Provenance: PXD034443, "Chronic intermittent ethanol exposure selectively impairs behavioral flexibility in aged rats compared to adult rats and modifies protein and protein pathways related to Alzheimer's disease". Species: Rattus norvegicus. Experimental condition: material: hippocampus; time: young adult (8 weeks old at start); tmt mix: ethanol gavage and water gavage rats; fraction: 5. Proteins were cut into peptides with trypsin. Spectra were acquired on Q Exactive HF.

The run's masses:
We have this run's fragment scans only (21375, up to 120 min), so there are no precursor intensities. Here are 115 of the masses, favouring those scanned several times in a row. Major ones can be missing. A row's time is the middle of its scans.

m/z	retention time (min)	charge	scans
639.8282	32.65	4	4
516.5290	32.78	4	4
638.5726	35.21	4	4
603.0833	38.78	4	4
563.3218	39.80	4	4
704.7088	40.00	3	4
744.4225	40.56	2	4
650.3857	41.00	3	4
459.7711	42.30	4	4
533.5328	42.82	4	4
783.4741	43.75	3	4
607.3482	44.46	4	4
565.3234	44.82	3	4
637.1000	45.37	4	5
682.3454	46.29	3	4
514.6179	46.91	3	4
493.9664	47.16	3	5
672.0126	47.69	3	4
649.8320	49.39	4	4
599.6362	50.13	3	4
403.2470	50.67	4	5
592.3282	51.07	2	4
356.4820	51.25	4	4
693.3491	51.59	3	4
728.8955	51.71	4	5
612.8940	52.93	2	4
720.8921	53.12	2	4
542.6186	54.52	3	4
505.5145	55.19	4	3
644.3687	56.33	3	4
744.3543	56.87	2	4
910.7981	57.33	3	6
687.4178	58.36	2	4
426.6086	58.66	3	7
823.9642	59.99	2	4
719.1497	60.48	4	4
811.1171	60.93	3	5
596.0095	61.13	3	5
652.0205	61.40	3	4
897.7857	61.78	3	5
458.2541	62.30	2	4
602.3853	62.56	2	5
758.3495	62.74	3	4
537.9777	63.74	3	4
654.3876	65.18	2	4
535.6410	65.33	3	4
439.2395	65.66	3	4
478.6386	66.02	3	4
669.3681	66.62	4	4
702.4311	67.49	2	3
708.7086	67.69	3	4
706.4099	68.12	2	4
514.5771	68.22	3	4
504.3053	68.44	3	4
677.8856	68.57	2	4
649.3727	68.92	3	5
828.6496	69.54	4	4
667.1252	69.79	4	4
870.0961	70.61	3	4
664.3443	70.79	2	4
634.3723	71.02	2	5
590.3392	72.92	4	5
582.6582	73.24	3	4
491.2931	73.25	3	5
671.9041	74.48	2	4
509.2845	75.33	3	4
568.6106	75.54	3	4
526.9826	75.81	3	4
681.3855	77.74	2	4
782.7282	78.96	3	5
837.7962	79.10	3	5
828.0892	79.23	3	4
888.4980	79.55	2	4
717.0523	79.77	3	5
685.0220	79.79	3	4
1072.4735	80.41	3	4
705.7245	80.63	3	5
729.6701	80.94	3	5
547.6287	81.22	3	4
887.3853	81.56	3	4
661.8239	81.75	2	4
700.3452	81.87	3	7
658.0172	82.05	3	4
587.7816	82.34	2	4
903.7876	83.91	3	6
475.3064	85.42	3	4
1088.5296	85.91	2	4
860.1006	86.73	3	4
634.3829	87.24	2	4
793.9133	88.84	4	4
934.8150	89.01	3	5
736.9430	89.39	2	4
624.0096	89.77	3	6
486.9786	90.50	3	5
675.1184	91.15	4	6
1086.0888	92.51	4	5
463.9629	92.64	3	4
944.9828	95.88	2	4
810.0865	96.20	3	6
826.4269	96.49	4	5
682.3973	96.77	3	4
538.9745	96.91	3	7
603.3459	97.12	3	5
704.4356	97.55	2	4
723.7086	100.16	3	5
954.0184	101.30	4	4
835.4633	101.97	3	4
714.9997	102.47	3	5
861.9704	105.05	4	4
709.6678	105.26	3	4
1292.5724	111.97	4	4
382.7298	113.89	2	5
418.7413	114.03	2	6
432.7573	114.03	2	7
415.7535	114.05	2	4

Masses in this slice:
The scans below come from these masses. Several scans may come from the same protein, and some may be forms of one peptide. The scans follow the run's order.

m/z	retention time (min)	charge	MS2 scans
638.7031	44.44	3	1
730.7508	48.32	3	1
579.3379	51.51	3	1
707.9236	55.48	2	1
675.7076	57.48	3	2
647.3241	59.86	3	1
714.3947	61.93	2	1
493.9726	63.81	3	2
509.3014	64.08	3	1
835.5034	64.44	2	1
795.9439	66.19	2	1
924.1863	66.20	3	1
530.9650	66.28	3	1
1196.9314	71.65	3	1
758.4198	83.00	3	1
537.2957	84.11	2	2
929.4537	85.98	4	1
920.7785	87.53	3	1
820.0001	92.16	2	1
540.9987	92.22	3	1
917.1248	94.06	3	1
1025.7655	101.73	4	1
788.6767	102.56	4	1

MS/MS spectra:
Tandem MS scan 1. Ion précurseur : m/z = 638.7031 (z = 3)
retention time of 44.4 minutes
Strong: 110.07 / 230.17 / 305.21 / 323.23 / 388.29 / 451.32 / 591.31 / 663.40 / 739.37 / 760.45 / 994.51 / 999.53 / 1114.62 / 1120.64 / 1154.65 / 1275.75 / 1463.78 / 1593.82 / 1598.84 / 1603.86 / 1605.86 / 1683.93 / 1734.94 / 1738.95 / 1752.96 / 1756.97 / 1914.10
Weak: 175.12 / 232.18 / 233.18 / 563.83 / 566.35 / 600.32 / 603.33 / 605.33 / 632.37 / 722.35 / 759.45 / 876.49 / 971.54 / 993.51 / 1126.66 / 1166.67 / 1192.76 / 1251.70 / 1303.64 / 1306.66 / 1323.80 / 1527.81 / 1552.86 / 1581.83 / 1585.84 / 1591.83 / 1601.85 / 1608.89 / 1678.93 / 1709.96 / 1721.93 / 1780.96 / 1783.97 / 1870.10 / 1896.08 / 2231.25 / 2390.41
Call: [TMTpro]-GNDMK[TMTpro]PPDK[TMTpro] (confident, 99%)
Source protein: G protein-regulated inducer of neurite outgrowth 1 (Gprin1, A0A8I6AJM0)
Matched peaks: {"tag ion": 305.21, "y1": 451.32, "y2": 566.35, "b3": 591.31, "y3": 663.40, "b4": 722.35, "y4": 760.45, "a5": 1126.66, "b5": 1154.65, "y5": 1192.76, "b6": 1251.70, "y6": 1323.80, "b8": 1463.78, "y8": 1552.86, "p": 1914.10}

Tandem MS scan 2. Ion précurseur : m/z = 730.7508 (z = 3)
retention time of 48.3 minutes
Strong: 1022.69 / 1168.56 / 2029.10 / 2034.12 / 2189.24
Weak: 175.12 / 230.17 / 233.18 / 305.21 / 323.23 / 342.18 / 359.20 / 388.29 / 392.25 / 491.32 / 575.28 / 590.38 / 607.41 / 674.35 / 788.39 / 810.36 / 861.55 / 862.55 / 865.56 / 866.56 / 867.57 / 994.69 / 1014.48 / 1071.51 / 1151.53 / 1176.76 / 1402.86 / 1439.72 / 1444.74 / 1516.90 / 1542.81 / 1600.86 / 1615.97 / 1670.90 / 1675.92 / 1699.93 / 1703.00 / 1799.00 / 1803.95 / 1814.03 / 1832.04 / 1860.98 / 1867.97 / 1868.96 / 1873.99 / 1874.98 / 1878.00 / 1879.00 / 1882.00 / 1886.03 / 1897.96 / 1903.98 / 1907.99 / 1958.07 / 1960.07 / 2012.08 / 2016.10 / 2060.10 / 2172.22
Call: [TMTpro]-SVVK[TMTpro]PGPENVSEPSR (confident, 99%)
Source protein: KIAA1671 homolog (Kiaa1671, A0A0G2JZ88)
Matched peaks: {"y1": 175.12, "tag ion": 305.21, "y3-NH3": 342.18, "y3": 359.20, "b1": 392.25, "b2": 491.32, "y5": 575.28, "b3": 590.38, "y6": 674.35, "y7": 788.39, "a4": 994.69, "y9": 1014.48, "b4": 1022.69, "y10": 1071.51, "y11-NH3": 1151.53, "y11": 1168.56, "b6": 1176.76, "b8": 1402.86, "b9": 1516.90, "y12": 1600.86, "b10": 1615.97, "y13": 1699.93, "b11": 1703.00, "y14": 1799.00, "b12-H2O": 1814.03, "b12": 1832.04}

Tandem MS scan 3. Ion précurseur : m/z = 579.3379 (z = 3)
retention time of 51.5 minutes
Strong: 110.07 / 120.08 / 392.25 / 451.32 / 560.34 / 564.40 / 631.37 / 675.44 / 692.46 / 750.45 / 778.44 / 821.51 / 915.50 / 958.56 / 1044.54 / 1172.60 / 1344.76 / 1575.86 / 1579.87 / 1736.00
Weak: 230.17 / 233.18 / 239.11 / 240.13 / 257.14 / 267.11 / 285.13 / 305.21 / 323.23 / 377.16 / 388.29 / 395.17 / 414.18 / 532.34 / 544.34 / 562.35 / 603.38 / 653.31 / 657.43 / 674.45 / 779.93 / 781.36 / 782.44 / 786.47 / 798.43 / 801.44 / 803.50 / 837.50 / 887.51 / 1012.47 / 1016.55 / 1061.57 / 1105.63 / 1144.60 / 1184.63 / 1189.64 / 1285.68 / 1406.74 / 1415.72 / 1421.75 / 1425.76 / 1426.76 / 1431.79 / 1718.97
Call: [TMTpro]-SPAAFHEQIK[TMTpro] (confident, 99%)
Source protein: Myocardin related transcription factor B (Mrtfb, A0A8I6GJE3)
Matched peaks: {"H immonium": 110.07, "F immonium": 120.08, "internal HE-CO": 239.11, "internal PAA": 240.13, "internal FH-CO": 257.14, "internal HE": 267.11, "internal FH": 285.13, "tag ion": 305.21, "internal HEQ-H2O": 377.16, "b1": 392.25, "internal HEQ": 395.17, "internal FHE": 414.18, "y1": 451.32, "a3": 532.34, "b3": 560.34, "y2": 564.40, "a4": 603.38, "b4": 631.37, "internal PAAFHE": 653.31, "y3-H2O": 674.45, "y3-NH3": 675.44, "y3": 692.46, "a5": 750.45, "b5": 778.44, "y4-H2O": 803.50, "y4": 821.51, "a6": 887.51, "b6": 915.50, "y5": 958.56, "a7": 1016.55, "b7": 1044.54, "y6": 1105.63, "a8": 1144.60, "b8": 1172.60, "b9": 1285.68, "y9": 1344.76, "p": 1736.00}

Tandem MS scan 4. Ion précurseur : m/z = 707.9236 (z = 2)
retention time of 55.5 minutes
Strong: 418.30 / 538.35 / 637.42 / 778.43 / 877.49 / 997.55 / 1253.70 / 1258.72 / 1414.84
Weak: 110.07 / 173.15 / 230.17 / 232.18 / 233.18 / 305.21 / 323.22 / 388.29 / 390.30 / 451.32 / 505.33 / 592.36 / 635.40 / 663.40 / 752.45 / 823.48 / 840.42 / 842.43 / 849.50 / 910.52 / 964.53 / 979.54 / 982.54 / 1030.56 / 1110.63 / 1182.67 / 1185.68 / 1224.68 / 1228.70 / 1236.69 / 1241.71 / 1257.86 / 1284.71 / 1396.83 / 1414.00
Call: [TMTpro]-LSSADVSK[TMTpro] (confident, 99%)
Source protein: Syntaxin binding protein 5L (Stxbp5l, D3ZU84)
Matched peaks: {"tag ion": 305.21, "a1": 390.30, "b1": 418.30, "y1": 451.32, "b2": 505.33, "y2": 538.35, "b3": 592.36, "a4": 635.40, "y3": 637.42, "b4": 663.40, "y4": 752.45, "b5": 778.43, "y5": 823.48, "a6": 849.50, "b6": 877.49, "y6": 910.52, "b7": 964.53, "y7-H2O": 979.54, "y7": 997.55, "p": 1414.84}

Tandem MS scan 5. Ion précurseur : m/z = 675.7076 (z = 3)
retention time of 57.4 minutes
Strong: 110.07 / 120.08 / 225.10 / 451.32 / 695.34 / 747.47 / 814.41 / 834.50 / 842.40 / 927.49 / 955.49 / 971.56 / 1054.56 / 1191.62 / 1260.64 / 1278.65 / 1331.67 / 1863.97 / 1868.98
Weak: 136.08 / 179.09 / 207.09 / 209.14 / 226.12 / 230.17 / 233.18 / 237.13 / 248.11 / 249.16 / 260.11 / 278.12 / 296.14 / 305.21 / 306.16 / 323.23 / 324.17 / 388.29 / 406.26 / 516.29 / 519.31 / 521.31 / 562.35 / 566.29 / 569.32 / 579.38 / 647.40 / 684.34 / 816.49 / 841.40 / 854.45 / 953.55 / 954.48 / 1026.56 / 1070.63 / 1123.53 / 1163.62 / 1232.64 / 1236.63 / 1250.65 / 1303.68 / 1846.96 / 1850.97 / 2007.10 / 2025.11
Call: [TMTpro]-TC[Carbamidomethyl]EFIVHSAPQK[TMTpro] (confident, 99%)
Source protein: Vacuolar protein sorting-associated protein 26C (Vps26c, A0A8I6A9V7)
Matched peaks: {"H immonium": 110.07, "F immonium": 120.08, "internal HS-H2O": 207.09, "internal VH-CO": 209.14, "internal HS": 225.10, "internal PQ": 226.12, "internal VH": 237.13, "internal HSA-H2O": 278.12, "internal HSA": 296.14, "tag ion": 305.21, "internal VHS-H2O": 306.16, "internal VHS": 324.17, "b1": 406.26, "y1": 451.32, "y2-NH3": 562.35, "b2": 566.29, "y2": 579.38, "b3": 695.34, "y4": 747.47, "a4": 814.41, "y5-H2O": 816.49, "y5": 834.50, "b4": 842.40, "a5": 927.49, "y6-H2O": 953.55, "b5": 955.49, "y6": 971.56, "a6": 1026.56, "b6": 1054.56, "y7": 1070.63, "a7": 1163.62, "b7": 1191.62, "a8": 1250.65, "b8-H2O": 1260.64, "b8": 1278.65, "b9-H2O": 1331.67, "p": 2025.11}

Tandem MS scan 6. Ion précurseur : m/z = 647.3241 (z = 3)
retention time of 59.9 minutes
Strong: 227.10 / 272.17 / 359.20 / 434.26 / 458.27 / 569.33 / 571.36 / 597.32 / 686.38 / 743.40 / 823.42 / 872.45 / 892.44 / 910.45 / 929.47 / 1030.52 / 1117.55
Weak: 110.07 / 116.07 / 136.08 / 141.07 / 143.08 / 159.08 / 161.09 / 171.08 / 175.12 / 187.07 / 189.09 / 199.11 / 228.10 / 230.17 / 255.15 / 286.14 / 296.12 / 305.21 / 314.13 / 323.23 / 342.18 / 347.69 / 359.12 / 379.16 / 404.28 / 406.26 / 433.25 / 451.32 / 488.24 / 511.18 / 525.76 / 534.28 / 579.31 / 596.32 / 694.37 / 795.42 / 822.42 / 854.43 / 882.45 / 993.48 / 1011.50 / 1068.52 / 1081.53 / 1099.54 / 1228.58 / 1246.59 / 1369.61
Call: [TMTpro]-EYPESTGEGDLVSPR (confident, 99%)
Source protein: G protein-regulated inducer of neurite outgrowth 1 (Gprin1, A0A8I6AJM0)
Matched peaks: {"Y immonium": 136.08, "internal TG-H2O": 141.07, "internal TG": 159.08, "internal ST-CO": 161.09, "internal ST-H2O": 171.08, "y1": 175.12, "internal GE": 187.07, "internal ST": 189.09, "internal PE-CO": 199.11, "internal PE": 227.10, "y2-NH3": 255.15, "y2": 272.17, "internal GDL": 286.14, "internal PES-H2O": 296.12, "tag ion": 305.21, "internal PES": 314.13, "y3-NH3": 342.18, "internal GEGD": 359.12, "y3": 359.20, "a1": 406.26, "b1": 434.26, "y4": 458.27, "a2": 569.33, "y5": 571.36, "b2-H2O": 579.31, "b2": 597.32, "y6": 686.38, "b3": 694.37, "y7": 743.40, "a4": 795.42, "b4": 823.42, "y8-H2O": 854.43, "y8": 872.45, "a5": 882.45, "b5-H2O": 892.44, "b5": 910.45, "y9": 929.47, "b6-H2O": 993.48, "b6": 1011.50, "y10": 1030.52, "b7": 1068.52, "y11-H2O": 1099.54, "y11": 1117.55, "y12-H2O": 1228.58, "y12": 1246.59, "b10": 1369.61}

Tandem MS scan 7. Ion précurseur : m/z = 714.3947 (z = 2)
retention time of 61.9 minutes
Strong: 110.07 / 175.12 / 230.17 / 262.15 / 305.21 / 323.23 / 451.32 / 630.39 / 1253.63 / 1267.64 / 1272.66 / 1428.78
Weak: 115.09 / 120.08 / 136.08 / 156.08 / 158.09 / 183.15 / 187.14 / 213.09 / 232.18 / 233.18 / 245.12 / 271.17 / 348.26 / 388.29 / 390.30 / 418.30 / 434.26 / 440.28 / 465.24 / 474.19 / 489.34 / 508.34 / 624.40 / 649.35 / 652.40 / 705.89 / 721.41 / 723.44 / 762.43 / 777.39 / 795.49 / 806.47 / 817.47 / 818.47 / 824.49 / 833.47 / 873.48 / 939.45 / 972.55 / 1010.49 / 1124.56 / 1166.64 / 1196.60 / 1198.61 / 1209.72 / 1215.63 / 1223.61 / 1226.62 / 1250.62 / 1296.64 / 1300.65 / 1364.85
Call: [TMTpro]-LAYATINDSR (confident, 99%)
Source protein: A-type potassium channel modulatory protein DPP6 (Dpp6, P46101)
Matched peaks: {"Y immonium": 136.08, "y1-NH3": 158.09, "y1": 175.12, "y2-NH3": 245.12, "y2": 262.15, "tag ion": 305.21, "a1": 390.30, "b1": 418.30, "y4-NH3": 474.19, "b2": 489.34, "a3": 624.40, "b3": 652.40, "p-NH3++": 705.89, "b4": 723.44, "b5-H2O": 806.47, "b5": 824.49, "y8": 939.45, "y9": 1010.49, "b8": 1166.64}

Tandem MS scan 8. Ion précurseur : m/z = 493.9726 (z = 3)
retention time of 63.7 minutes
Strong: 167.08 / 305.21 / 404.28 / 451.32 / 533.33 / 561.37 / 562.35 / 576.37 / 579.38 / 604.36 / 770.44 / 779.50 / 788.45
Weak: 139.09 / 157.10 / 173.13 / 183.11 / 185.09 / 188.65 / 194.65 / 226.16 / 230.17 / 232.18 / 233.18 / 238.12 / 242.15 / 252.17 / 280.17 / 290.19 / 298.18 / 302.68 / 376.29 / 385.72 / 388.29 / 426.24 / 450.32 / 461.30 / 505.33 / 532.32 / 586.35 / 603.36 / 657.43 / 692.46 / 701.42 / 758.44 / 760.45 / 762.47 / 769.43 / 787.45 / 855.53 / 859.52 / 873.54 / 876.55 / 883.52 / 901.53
Call: [TMTpro]-VEAPSLQK[TMTpro] (confident, 99%)
Source protein: G protein-regulated inducer of neurite outgrowth 1 (Gprin1, A0A8I6AJM0)
Matched peaks: {"internal PS-CO": 157.10, "internal PS-H2O": 167.08, "internal PS": 185.09, "y1++": 226.16, "internal LQ": 242.15, "internal PSL-H2O": 280.17, "y2++": 290.19, "internal PSL": 298.18, "tag ion": 305.21, "a1": 376.29, "b1": 404.28, "internal PSLQ": 426.24, "y1": 451.32, "a2": 505.33, "b2": 533.33, "y2-H2O": 561.37, "y2-NH3": 562.35, "a3": 576.37, "y2": 579.38, "b3-H2O": 586.35, "b3": 604.36, "y3": 692.46, "b4": 701.42, "a5": 760.45, "y4-NH3": 762.47, "b5-H2O": 770.44, "y4": 779.50, "b5": 788.45, "y5-NH3": 859.52, "a6": 873.54, "y5": 876.55, "b6-H2O": 883.52, "b6": 901.53}

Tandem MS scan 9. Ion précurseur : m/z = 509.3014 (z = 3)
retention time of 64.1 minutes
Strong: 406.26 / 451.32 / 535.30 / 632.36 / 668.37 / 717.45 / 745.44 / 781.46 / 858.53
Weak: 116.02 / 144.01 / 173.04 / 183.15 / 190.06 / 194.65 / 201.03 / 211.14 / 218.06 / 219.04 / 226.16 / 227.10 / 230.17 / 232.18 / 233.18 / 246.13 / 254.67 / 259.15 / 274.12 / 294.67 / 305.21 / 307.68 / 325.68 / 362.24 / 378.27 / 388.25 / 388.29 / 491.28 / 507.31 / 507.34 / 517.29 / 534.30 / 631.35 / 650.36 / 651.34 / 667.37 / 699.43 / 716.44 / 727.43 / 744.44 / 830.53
Call: [TMTpro]-TEPLIC[Carbamidomethyl]GK[TMTpro] (confident, 99%)
Source protein: G protein-regulated inducer of neurite outgrowth 1 (Gprin1, A0A8I6AJM0)
Matched peaks: {"internal PL-CO": 183.15, "internal C[Carbamidomethyl]G-CO": 190.06, "internal PL": 211.14, "internal C[Carbamidomethyl]G": 218.06, "y1++": 226.16, "internal EP": 227.10, "internal IC[Carbamidomethyl]-CO": 246.13, "y2++": 254.67, "internal IC[Carbamidomethyl]": 274.12, "tag ion": 305.21, "a1": 378.27, "b1": 406.26, "y1": 451.32, "a2": 507.31, "b2-H2O": 517.29, "b2": 535.30, "b3": 632.36, "y3-H2O": 650.36, "y3-NH3": 651.34, "y3": 668.37, "a4": 717.45, "b4-H2O": 727.43, "b4": 745.44, "y4": 781.46, "a5": 830.53, "b5": 858.53}

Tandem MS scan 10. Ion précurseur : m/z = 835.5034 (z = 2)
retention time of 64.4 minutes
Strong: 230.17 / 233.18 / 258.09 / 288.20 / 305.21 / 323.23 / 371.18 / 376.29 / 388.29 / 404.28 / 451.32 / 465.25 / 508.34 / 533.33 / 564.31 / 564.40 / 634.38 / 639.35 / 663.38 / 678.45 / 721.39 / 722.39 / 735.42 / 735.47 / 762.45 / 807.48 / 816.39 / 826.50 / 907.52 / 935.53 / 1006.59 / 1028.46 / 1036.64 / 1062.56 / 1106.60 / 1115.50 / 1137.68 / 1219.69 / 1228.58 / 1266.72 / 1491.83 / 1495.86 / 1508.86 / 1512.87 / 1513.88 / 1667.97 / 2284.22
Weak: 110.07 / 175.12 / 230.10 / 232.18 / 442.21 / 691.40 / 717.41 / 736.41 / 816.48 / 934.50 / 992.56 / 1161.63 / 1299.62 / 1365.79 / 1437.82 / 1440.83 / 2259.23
Call: [TMTpro]-VETTVTGNIK[TMTpro] (confident, 99%)
Source protein: G protein-regulated inducer of neurite outgrowth 1 (Gprin1, A0A8I6AJM0)
Matched peaks: {"tag ion": 305.21, "a1": 376.29, "b1": 404.28, "y1": 451.32, "b2": 533.33, "y2": 564.40, "b3": 634.38, "y3": 678.45, "b4-H2O": 717.41, "b4": 735.42, "y4": 735.47, "b5-H2O": 816.48, "p-H2O++": 826.50, "b7": 992.56, "y7": 1036.64, "b8": 1106.60, "y8": 1137.68, "b9": 1219.69, "y9": 1266.72}

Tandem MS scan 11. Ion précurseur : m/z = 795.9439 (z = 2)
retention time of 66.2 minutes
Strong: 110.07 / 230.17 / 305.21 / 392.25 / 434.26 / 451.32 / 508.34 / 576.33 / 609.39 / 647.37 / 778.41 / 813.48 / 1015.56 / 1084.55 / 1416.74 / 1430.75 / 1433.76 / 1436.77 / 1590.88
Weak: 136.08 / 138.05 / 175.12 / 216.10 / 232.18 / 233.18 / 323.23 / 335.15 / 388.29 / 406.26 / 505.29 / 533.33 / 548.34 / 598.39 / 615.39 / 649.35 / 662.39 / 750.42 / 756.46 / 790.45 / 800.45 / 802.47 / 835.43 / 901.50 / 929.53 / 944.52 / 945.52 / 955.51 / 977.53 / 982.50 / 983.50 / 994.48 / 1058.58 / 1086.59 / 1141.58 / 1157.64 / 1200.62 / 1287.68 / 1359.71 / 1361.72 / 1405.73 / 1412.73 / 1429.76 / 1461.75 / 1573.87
Call: [TMTpro]-EAAAMGFTGK[TMTpro] (confident, 99%)
Source protein: Citramalyl-CoA lyase, mitochondrial (Clybl, Q5I0K3)
Matched peaks: {"tag ion": 305.21, "a1": 406.26, "b1": 434.26, "y1": 451.32, "b2": 505.29, "y2": 508.34, "a3": 548.34, "b3": 576.33, "y3": 609.39, "b4": 647.37, "a5": 750.42, "y4": 756.46, "b5": 778.41, "y5": 813.48, "b6": 835.43, "y6": 944.52, "b7": 982.50, "y7": 1015.56, "y8": 1086.59, "y9": 1157.64, "p": 1590.88}

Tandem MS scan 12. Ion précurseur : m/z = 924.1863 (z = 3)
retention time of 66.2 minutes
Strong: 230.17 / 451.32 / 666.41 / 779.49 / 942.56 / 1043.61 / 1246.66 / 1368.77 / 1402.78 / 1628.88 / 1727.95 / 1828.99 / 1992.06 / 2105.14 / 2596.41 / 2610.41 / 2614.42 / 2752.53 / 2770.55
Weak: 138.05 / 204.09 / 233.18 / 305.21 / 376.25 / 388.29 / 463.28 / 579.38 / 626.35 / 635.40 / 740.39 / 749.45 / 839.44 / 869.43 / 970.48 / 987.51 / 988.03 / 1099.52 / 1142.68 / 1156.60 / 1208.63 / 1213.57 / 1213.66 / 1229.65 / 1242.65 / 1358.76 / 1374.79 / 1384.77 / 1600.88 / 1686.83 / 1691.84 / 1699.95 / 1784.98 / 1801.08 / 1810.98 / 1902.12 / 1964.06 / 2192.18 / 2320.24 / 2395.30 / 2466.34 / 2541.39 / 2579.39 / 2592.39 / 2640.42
Call: [TMTpro]-ASYNETK[TMTpro]PEVTYISQK[TMTpro] (confident, 99%)
Source protein: Testis expressed 2 (Tex2, G3V9L1)
Matched peaks: {"tag ion": 305.21, "b1": 376.25, "y1": 451.32, "b2": 463.28, "y2": 579.38, "b3": 626.35, "y3": 666.41, "b4": 740.39, "y4": 779.49, "b5": 869.43, "y5": 942.56, "b6": 970.48, "b12-NH3++": 988.03, "y6": 1043.61, "y7": 1142.68, "y9": 1368.77, "a7": 1374.79, "b7-H2O": 1384.77, "b7": 1402.78, "a9": 1600.88, "b9": 1628.88, "a10": 1699.95, "b10": 1727.95, "y10": 1801.08, "b11-H2O": 1810.98, "b11": 1828.99, "y11": 1902.12, "a12": 1964.06, "b12": 1992.06, "b13": 2105.14, "b14": 2192.18, "b15": 2320.24, "y15": 2395.30, "p": 2770.55}
Likely interfering peptide: [TMTpro]-QC[Carbamidomethyl]VFMENPSK[TMTpro], charge 2, m/z 924.49; its peaks: y3 635.40, y4 749.45, b4 839.44, b6 1099.52, y7 1156.60, b7 1213.57

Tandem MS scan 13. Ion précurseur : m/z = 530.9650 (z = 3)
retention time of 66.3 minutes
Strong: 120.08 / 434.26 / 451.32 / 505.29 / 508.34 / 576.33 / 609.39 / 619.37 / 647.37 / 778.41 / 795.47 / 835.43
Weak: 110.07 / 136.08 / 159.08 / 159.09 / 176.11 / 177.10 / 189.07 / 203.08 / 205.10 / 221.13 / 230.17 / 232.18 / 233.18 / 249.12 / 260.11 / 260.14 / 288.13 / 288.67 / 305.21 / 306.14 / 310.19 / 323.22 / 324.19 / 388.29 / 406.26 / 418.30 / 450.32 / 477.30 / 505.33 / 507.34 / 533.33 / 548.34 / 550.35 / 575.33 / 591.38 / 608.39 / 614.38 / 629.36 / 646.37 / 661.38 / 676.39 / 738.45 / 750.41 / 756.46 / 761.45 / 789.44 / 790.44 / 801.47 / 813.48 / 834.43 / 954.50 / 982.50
Same neutral mass as scan 11, in a different charge state and at about the same time. The peaks in common include scan 11's b5, b6, b7, y1, y2, y3, y4 and y5.
Call: [TMTpro]-EAAAMGFTGK[TMTpro] (confident, 99%)
Source protein: Citramalyl-CoA lyase, mitochondrial (Clybl, Q5I0K3)
Matched peaks: {"F immonium": 120.08, "internal TG": 159.08, "internal GF-CO": 177.10, "internal MG": 189.07, "internal AM": 203.08, "internal GF": 205.10, "internal FT-CO": 221.13, "internal FT": 249.12, "internal AMG": 260.11, "internal GFT-H2O": 288.13, "tag ion": 305.21, "internal GFT": 306.14, "a1": 406.26, "b1": 434.26, "y1": 451.32, "a2": 477.30, "b2": 505.29, "y2": 508.34, "a3": 548.34, "b3": 576.33, "y3-H2O": 591.38, "y3": 609.39, "a4": 619.37, "b4-H2O": 629.36, "b4": 647.37, "y4-H2O": 738.45, "a5": 750.41, "y4": 756.46, "b5": 778.41, "y5-H2O": 795.47, "y5": 813.48, "b6": 835.43, "a7": 954.50, "b7": 982.50}

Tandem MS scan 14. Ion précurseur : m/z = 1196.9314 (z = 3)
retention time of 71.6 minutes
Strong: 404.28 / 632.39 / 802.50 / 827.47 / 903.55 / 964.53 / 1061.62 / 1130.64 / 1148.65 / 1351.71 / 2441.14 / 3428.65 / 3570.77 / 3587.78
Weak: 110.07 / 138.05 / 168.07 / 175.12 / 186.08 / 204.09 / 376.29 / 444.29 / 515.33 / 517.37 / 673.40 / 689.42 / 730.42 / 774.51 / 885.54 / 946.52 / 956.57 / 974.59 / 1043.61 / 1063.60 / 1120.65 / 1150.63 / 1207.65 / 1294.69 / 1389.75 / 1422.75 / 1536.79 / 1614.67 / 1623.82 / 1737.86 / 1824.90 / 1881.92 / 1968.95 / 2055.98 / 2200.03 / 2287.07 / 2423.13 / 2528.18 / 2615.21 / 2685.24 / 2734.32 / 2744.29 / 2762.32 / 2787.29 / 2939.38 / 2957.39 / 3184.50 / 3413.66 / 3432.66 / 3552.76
Call: [TMTpro]-VLDGLTASSPGSGSSSGSNSGGAGSGSVHPGGTAGVLR (confident, 99%)
Source protein: Syntaxin binding protein 5L (Stxbp5l, D3ZU84)
Matched peaks: {"H immonium": 110.07, "y1": 175.12, "a1": 376.29, "b1": 404.28, "y4": 444.29, "y5": 515.33, "b2": 517.37, "b3": 632.39, "y7": 673.40, "b4": 689.42, "y8": 730.42, "a5": 774.51, "b5": 802.50, "y9": 827.47, "b6-H2O": 885.54, "b6": 903.55, "y10-H2O": 946.52, "b7-H2O": 956.57, "y10": 964.53, "b7": 974.59, "b8-H2O": 1043.61, "b8": 1061.62, "y11": 1063.60, "a9": 1120.65, "b9-H2O": 1130.64, "b9": 1148.65, "y12": 1150.63, "y13": 1207.65, "y14": 1294.69, "y15": 1351.71, "b12": 1389.75, "y16": 1422.75, "y18": 1536.79, "y19": 1623.82, "y20": 1737.86, "y21": 1824.90, "y22": 1881.92, "y23": 1968.95, "y24": 2055.98, "y26": 2200.03, "y27": 2287.07, "y29-H2O": 2423.13, "y29": 2441.14, "y30": 2528.18, "y31": 2615.21, "a29": 2734.32, "b29-H2O": 2744.29, "b29": 2762.32, "y33": 2787.29, "y35-H2O": 2939.38, "y35": 2957.39, "b35-H2O": 3184.50}

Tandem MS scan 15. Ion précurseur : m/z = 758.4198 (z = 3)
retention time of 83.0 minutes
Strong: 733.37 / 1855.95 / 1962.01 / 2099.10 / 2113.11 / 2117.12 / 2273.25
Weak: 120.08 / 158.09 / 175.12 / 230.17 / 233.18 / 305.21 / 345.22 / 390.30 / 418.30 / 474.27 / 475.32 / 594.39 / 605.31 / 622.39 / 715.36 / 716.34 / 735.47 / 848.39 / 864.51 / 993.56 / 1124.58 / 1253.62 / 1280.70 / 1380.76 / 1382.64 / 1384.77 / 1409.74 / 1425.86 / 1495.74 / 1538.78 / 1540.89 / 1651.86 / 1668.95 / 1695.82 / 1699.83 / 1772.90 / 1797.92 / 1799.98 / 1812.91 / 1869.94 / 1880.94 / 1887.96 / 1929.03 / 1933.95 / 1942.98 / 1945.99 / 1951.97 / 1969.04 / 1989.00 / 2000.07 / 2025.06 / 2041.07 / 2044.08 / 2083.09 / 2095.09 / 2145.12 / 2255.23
Call: [TMTpro]-LGFLEEK[TMTpro]DQMEAVR (confident, 99%)
Source protein: A-type potassium channel modulatory protein DPP6 (Dpp6, P46101)
Matched peaks: {"F immonium": 120.08, "y1-NH3": 158.09, "y1": 175.12, "tag ion": 305.21, "y3": 345.22, "a1": 390.30, "b1": 418.30, "y4": 474.27, "b2": 475.32, "a3": 594.39, "y5": 605.31, "b3": 622.39, "y6-H2O": 715.36, "y6-NH3": 716.34, "y6": 733.37, "b4": 735.47, "y7": 848.39, "b5": 864.51, "b6": 993.56, "y8": 1280.70, "y9": 1409.74, "b7": 1425.86, "y10": 1538.78, "b8": 1540.89, "y11": 1651.86, "b9": 1668.95, "b10": 1799.98, "y13": 1855.95, "b11": 1929.03, "b12": 2000.07, "p": 2273.25}

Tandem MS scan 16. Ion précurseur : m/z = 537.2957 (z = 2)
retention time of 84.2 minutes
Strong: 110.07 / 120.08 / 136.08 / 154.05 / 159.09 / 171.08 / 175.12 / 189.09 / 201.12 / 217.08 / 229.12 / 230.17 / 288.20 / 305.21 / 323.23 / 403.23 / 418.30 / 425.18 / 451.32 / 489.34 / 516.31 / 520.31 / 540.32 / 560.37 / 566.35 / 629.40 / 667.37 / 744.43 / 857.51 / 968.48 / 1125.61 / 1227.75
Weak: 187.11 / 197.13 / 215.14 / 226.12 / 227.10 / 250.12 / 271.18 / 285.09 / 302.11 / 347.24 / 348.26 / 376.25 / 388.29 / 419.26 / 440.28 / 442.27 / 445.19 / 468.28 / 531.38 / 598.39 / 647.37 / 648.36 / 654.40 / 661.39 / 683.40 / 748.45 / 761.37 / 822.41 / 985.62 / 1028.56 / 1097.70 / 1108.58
Call: no reliable match

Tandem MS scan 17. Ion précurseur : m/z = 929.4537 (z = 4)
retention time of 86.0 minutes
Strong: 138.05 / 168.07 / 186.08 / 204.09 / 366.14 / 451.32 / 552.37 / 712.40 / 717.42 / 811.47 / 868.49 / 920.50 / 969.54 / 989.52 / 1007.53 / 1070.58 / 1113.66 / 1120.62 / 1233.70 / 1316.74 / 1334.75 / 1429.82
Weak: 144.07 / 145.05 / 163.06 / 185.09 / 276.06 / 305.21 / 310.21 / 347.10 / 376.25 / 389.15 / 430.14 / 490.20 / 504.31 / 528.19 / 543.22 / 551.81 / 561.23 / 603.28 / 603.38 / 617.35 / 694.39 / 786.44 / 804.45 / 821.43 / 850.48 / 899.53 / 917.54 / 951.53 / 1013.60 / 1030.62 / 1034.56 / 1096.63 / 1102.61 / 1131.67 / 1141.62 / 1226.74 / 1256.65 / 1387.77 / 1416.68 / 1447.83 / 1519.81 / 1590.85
Call: unknown

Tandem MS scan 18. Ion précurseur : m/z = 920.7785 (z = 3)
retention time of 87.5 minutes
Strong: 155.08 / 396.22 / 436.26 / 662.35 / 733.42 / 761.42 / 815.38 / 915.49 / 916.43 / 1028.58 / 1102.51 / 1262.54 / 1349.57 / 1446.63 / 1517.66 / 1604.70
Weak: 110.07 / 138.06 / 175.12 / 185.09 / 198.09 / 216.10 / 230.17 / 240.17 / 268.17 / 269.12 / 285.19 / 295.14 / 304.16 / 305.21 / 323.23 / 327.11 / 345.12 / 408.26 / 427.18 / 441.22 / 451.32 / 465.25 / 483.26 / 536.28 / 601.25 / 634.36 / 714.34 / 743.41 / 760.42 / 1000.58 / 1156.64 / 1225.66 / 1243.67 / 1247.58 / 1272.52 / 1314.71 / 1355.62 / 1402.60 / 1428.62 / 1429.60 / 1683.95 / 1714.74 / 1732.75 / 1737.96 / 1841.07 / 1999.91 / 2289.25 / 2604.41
Call: [TMTpro]-MPEVPGLQSAPSC[Carbamidomethyl]WTTLC[Carbamidomethyl]HER (confident, 99%)
Source protein: Vacuolar protein sorting-associated protein 16 homolog (Vps16, A6HQ90)
Matched peaks: {"H immonium": 110.07, "internal PG": 155.08, "y1": 175.12, "internal PS": 185.09, "internal QS-H2O": 198.09, "internal QS": 216.10, "internal PGL": 268.17, "y2": 304.16, "tag ion": 305.21, "internal PSC[Carbamidomethyl]-H2O": 327.11, "internal PSC[Carbamidomethyl]": 345.12, "internal PGLQ": 396.22, "a1": 408.26, "b1": 436.26, "y3": 441.22, "internal PGLQS": 483.26, "y4": 601.25, "a3": 634.36, "b3": 662.35, "y5": 714.34, "a4": 733.42, "b4-H2O": 743.41, "b4": 761.42, "y6": 815.38, "b6": 915.49, "y7": 916.43, "a7": 1000.58, "b7": 1028.58, "y8": 1102.51, "b8": 1156.64, "b9-H2O": 1225.66, "b9": 1243.67, "y9": 1262.54, "b10": 1314.71, "y10": 1349.57, "y11-H2O": 1428.62, "y11-NH3": 1429.60, "y11": 1446.63, "y12": 1517.66, "y13": 1604.70, "y14-H2O": 1714.74, "y14": 1732.75, "y17": 1999.91}

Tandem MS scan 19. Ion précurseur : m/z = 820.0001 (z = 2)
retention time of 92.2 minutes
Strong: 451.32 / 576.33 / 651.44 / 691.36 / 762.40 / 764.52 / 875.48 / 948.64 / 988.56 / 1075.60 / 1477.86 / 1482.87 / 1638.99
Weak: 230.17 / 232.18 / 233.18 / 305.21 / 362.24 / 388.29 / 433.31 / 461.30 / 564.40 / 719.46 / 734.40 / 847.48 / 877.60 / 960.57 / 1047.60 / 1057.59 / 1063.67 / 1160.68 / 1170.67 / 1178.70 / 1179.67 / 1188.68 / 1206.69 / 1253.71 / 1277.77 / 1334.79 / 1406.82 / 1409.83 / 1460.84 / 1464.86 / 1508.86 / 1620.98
Call: [TMTpro]-GVDDALLSLK[TMTpro] (confident, 99%)
Source protein: Glutamate receptor ionotropic, NMDA 2B (Grin2b, Q00960)
Matched peaks: {"tag ion": 305.21, "b1": 362.24, "a2": 433.31, "y1": 451.32, "b2": 461.30, "y2": 564.40, "b3": 576.33, "y3": 651.44, "b4": 691.36, "a5": 734.40, "b5": 762.40, "y4": 764.52, "a6": 847.48, "b6": 875.48, "y5": 877.60, "y6": 948.64, "a7": 960.57, "b7": 988.56, "a8": 1047.60, "b8-H2O": 1057.59, "y7": 1063.67, "b8": 1075.60, "y8-H2O": 1160.68, "b9-H2O": 1170.67, "y8": 1178.70, "b9": 1188.68, "y9": 1277.77, "p": 1638.99}

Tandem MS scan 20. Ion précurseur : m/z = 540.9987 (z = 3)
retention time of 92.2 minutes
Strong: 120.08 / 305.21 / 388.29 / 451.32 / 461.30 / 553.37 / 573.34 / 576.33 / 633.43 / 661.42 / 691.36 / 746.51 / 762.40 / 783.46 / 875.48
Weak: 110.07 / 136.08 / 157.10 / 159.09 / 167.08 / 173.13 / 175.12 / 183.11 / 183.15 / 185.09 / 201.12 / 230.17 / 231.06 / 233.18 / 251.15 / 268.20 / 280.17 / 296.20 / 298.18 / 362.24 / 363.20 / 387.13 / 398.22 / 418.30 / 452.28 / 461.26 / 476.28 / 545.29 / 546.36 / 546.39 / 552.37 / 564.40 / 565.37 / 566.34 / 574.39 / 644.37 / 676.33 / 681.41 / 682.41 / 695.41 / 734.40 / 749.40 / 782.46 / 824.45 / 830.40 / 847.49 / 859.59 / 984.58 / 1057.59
Compared with scan 19, the neutral mass is about 18.01 Da lighter. Recurring here: that scan's b1, b2, b3, b4, b5, b6, y1 and y2. Moved by the same mass: scan 19's b8 to 1057.59, y3 to 633.43, y4 to 746.51, y5 to 859.59.
Call: [TMTpro]-GVDDALLS[Dehydrated]LK[TMTpro] (fairly confident, 90%)
Source protein: Glutamate receptor ionotropic, NMDA 2B (Grin2b, Q00960)
Matched peaks: {"internal LS[Dehydrated]": 183.11, "internal DD": 231.06, "internal LLS[Dehydrated]": 296.20, "tag ion": 305.21, "b1": 362.24, "y1": 451.32, "b2": 461.30, "y2-H2O": 546.39, "y2": 564.40, "b3": 576.33, "y3": 633.43, "b4": 691.36, "a5": 734.40, "y4": 746.51, "b5": 762.40, "a6": 847.49, "y5": 859.59, "b6": 875.48, "b8": 1057.59}

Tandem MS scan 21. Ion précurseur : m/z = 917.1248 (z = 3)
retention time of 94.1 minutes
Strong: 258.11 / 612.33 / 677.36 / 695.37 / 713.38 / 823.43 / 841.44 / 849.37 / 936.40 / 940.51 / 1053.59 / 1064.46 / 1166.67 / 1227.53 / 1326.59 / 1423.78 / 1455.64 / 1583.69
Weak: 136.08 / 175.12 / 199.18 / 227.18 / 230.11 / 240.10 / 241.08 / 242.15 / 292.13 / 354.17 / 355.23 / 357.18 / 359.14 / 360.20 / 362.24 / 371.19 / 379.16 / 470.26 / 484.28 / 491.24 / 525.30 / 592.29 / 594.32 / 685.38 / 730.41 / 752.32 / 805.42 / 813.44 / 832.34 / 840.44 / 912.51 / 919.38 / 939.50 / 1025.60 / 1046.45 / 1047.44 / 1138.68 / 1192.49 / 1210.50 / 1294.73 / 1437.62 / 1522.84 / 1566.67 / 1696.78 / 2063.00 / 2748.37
Call: [TMTpro]-GYSTQVLLQEVYQSPC[Carbamidomethyl]TMGQR (confident, 99%)
Source protein: Ectonucleoside triphosphate diphosphohydrolase 2 (Entpd2, O35795)
Matched peaks: {"Y immonium": 136.08, "y1": 175.12, "internal LL-CO": 199.18, "internal LL": 227.18, "internal TQ": 230.11, "internal QE-H2O": 240.10, "internal LQ": 242.15, "internal QE": 258.11, "internal YQ": 292.13, "internal LLQ": 355.23, "internal QEV": 357.18, "internal PC[Carbamidomethyl]T": 359.14, "y3": 360.20, "b1": 362.24, "internal LQE": 371.19, "internal YQS": 379.16, "internal LQEV": 470.26, "internal LLQE": 484.28, "y4": 491.24, "b2": 525.30, "y5": 592.29, "b3-H2O": 594.32, "b3": 612.33, "a4": 685.38, "b4-H2O": 695.37, "b4": 713.38, "y6": 752.32, "a5": 813.44, "b5-H2O": 823.43, "y7-NH3": 832.34, "b5": 841.44, "y7": 849.37, "a6": 912.51, "y8-NH3": 919.38, "y8": 936.40, "b6": 940.51, "a7": 1025.60, "y9-H2O": 1046.45, "y9-NH3": 1047.44, "b7": 1053.59, "y9": 1064.46, "a8": 1138.68, "b8": 1166.67, "y10-NH3": 1210.50, "y10": 1227.53, "b9": 1294.73, "y11": 1326.59, "b10": 1423.78, "y12-H2O": 1437.62, "y12": 1455.64, "b11": 1522.84, "y13-NH3": 1566.67, "y13": 1583.69, "y14": 1696.78}

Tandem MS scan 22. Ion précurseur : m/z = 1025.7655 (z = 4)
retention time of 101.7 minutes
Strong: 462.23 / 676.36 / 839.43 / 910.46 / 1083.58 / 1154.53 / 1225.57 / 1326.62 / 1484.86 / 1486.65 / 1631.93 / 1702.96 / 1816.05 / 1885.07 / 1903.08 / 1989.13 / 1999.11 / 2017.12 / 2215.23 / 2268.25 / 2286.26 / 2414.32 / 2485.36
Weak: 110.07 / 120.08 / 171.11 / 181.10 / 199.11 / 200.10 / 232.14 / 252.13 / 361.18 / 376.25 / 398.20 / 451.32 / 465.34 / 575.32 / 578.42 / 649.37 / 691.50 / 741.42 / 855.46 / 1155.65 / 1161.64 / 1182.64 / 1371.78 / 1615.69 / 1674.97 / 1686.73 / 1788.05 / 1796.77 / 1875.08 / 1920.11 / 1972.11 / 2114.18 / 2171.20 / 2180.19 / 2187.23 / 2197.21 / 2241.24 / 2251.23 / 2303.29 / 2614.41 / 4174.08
Call: [TMTpro]-AMAAINERPIIFALSNPTAQAEC[Carbamidomethyl]TAEDAYTLTEGR (confident, 99%)
Source protein: Malic enzyme (Me2, A0A0G2K502)
Matched peaks: {"F immonium": 120.08, "internal PT-CO": 171.11, "y3++": 181.10, "internal PT": 199.11, "internal AQ": 200.10, "y2": 232.14, "y3": 361.18, "b1": 376.25, "internal PTAQ": 398.20, "y4": 462.23, "y5": 575.32, "b4": 649.37, "y6": 676.36, "y7": 839.43, "y8": 910.46, "y10": 1154.53, "b8": 1161.64, "y11": 1225.57, "y12": 1326.62, "b10": 1371.78, "b11": 1484.86, "y13": 1486.65, "y14": 1615.69, "b12": 1631.93, "a13": 1674.97, "y15": 1686.73, "b13": 1702.96, "a14": 1788.05, "y16-H2O": 1796.77, "b14": 1816.05, "a15": 1875.08, "b15-H2O": 1885.07, "b15": 1903.08, "a16": 1989.13, "b16-H2O": 1999.11, "b16": 2017.12, "b17": 2114.18, "a18": 2187.23, "b18-H2O": 2197.21, "b18": 2215.23, "b19-H2O": 2268.25, "b19": 2286.26, "b20": 2414.32, "b21": 2485.36, "b22": 2614.41}

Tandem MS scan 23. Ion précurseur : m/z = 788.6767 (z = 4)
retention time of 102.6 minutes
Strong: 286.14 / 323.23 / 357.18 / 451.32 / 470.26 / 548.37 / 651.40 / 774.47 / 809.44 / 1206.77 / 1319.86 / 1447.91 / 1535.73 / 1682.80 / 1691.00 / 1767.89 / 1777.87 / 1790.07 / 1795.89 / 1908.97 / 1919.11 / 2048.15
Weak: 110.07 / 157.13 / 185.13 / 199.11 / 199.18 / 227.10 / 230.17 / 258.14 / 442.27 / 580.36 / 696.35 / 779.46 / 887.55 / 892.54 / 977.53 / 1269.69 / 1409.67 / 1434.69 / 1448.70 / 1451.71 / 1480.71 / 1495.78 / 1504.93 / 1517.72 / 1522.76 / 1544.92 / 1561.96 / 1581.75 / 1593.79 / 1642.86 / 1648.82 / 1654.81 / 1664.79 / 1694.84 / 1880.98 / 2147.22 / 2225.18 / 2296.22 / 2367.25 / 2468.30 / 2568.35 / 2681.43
Call: [TMTpro]-DGIAIITTAASDMLSEHSFIPEPK[TMTpro] (tentative, 60%)
Source protein: Glutamate receptor ionotropic, NMDA 2B (Grin2b, Q00960), if the peptide is right
Matched peaks: {"H immonium": 110.07, "y1": 451.32, "y2": 548.37, "b5": 774.47, "b6": 887.55}
Likely interfering peptide: [TMTpro]-K[TMTpro]LENLLQGGEVEEVILQAEK[TMTpro], charge 4, m/z 788.72; its peaks: y2 580.36, y3 651.40, y4 779.46, y5 892.54, b5 1206.77, b6 1319.86, b7 1447.91, b8 1504.93, b9 1561.96, b10 1691.00, b11 1790.07, b12 1919.11, b13 2048.15, b14 2147.22

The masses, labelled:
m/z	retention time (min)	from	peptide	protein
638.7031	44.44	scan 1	[TMTpro]-GNDMK[TMTpro]PPDK[TMTpro]	Gprin1
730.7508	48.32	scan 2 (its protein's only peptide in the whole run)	[TMTpro]-SVVK[TMTpro]PGPENVSEPSR	KIAA1671 homolog (A0A0G2JZ88) (rests on one peptide)
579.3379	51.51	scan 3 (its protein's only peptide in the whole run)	[TMTpro]-SPAAFHEQIK[TMTpro]	Mrtfb (rests on one peptide)
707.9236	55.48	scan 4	[TMTpro]-LSSADVSK[TMTpro]	Stxbp5l
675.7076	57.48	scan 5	[TMTpro]-TC[Carbamidomethyl]EFIVHSAPQK[TMTpro]	Vps26c
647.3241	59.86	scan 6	[TMTpro]-EYPESTGEGDLVSPR	Gprin1
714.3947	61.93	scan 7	[TMTpro]-LAYATINDSR	Dpp6
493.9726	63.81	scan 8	[TMTpro]-VEAPSLQK[TMTpro]	Gprin1
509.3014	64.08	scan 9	[TMTpro]-TEPLIC[Carbamidomethyl]GK[TMTpro]	Gprin1
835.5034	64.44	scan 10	[TMTpro]-VETTVTGNIK[TMTpro]	Gprin1
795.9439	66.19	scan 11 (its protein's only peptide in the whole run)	[TMTpro]-EAAAMGFTGK[TMTpro]	Clybl (rests on one peptide)
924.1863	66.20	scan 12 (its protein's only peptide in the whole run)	[TMTpro]-ASYNETK[TMTpro]PEVTYISQK[TMTpro]	Tex2 (rests on one peptide)
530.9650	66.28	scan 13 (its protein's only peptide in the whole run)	[TMTpro]-EAAAMGFTGK[TMTpro]	Clybl (rests on one peptide)
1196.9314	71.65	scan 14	[TMTpro]-VLDGLTASSPGSGSSSGSNSGGAGSGSVHPGGTAGVLR	Stxbp5l
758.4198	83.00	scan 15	[TMTpro]-LGFLEEK[TMTpro]DQMEAVR	Dpp6
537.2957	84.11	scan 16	unknown	-
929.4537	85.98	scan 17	unknown	-
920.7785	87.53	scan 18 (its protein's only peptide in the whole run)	[TMTpro]-MPEVPGLQSAPSC[Carbamidomethyl]WTTLC[Carbamidomethyl]HER	Vps16 (rests on one peptide)
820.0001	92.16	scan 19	[TMTpro]-GVDDALLSLK[TMTpro]	Grin2b
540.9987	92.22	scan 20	[TMTpro]-GVDDALLS[Dehydrated]LK[TMTpro]	Grin2b
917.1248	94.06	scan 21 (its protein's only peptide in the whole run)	[TMTpro]-GYSTQVLLQEVYQSPC[Carbamidomethyl]TMGQR	Entpd2 (rests on one peptide)
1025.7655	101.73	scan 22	[TMTpro]-AMAAINERPIIFALSNPTAQAEC[Carbamidomethyl]TAEDAYTLTEGR	Me2
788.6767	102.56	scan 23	[TMTpro]-DGIAIITTAASDMLSEHSFIPEPK[TMTpro] (uncertain)	Grin2b, if the peptide is right

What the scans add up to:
- Scans 1, 6, 8, 9 and 10: 5 peptides of G protein-regulated inducer of neurite outgrowth 1 (Gprin1, A0A8I6AJM0). These scans cover residues 132-139, 209-232, 391-400 and 562-569 of its 914 residues.
- Scans 4 and 14: 2 peptides of Syntaxin binding protein 5L (Stxbp5l, D3ZU84). These scans cover residues 9-46 and 769-776 of its 1185 residues.
- Scans 7 and 15: 2 peptides of A-type potassium channel modulatory protein DPP6 (Dpp6, P46101). These scans cover residues 307-316 and 674-687 of its 859 residues.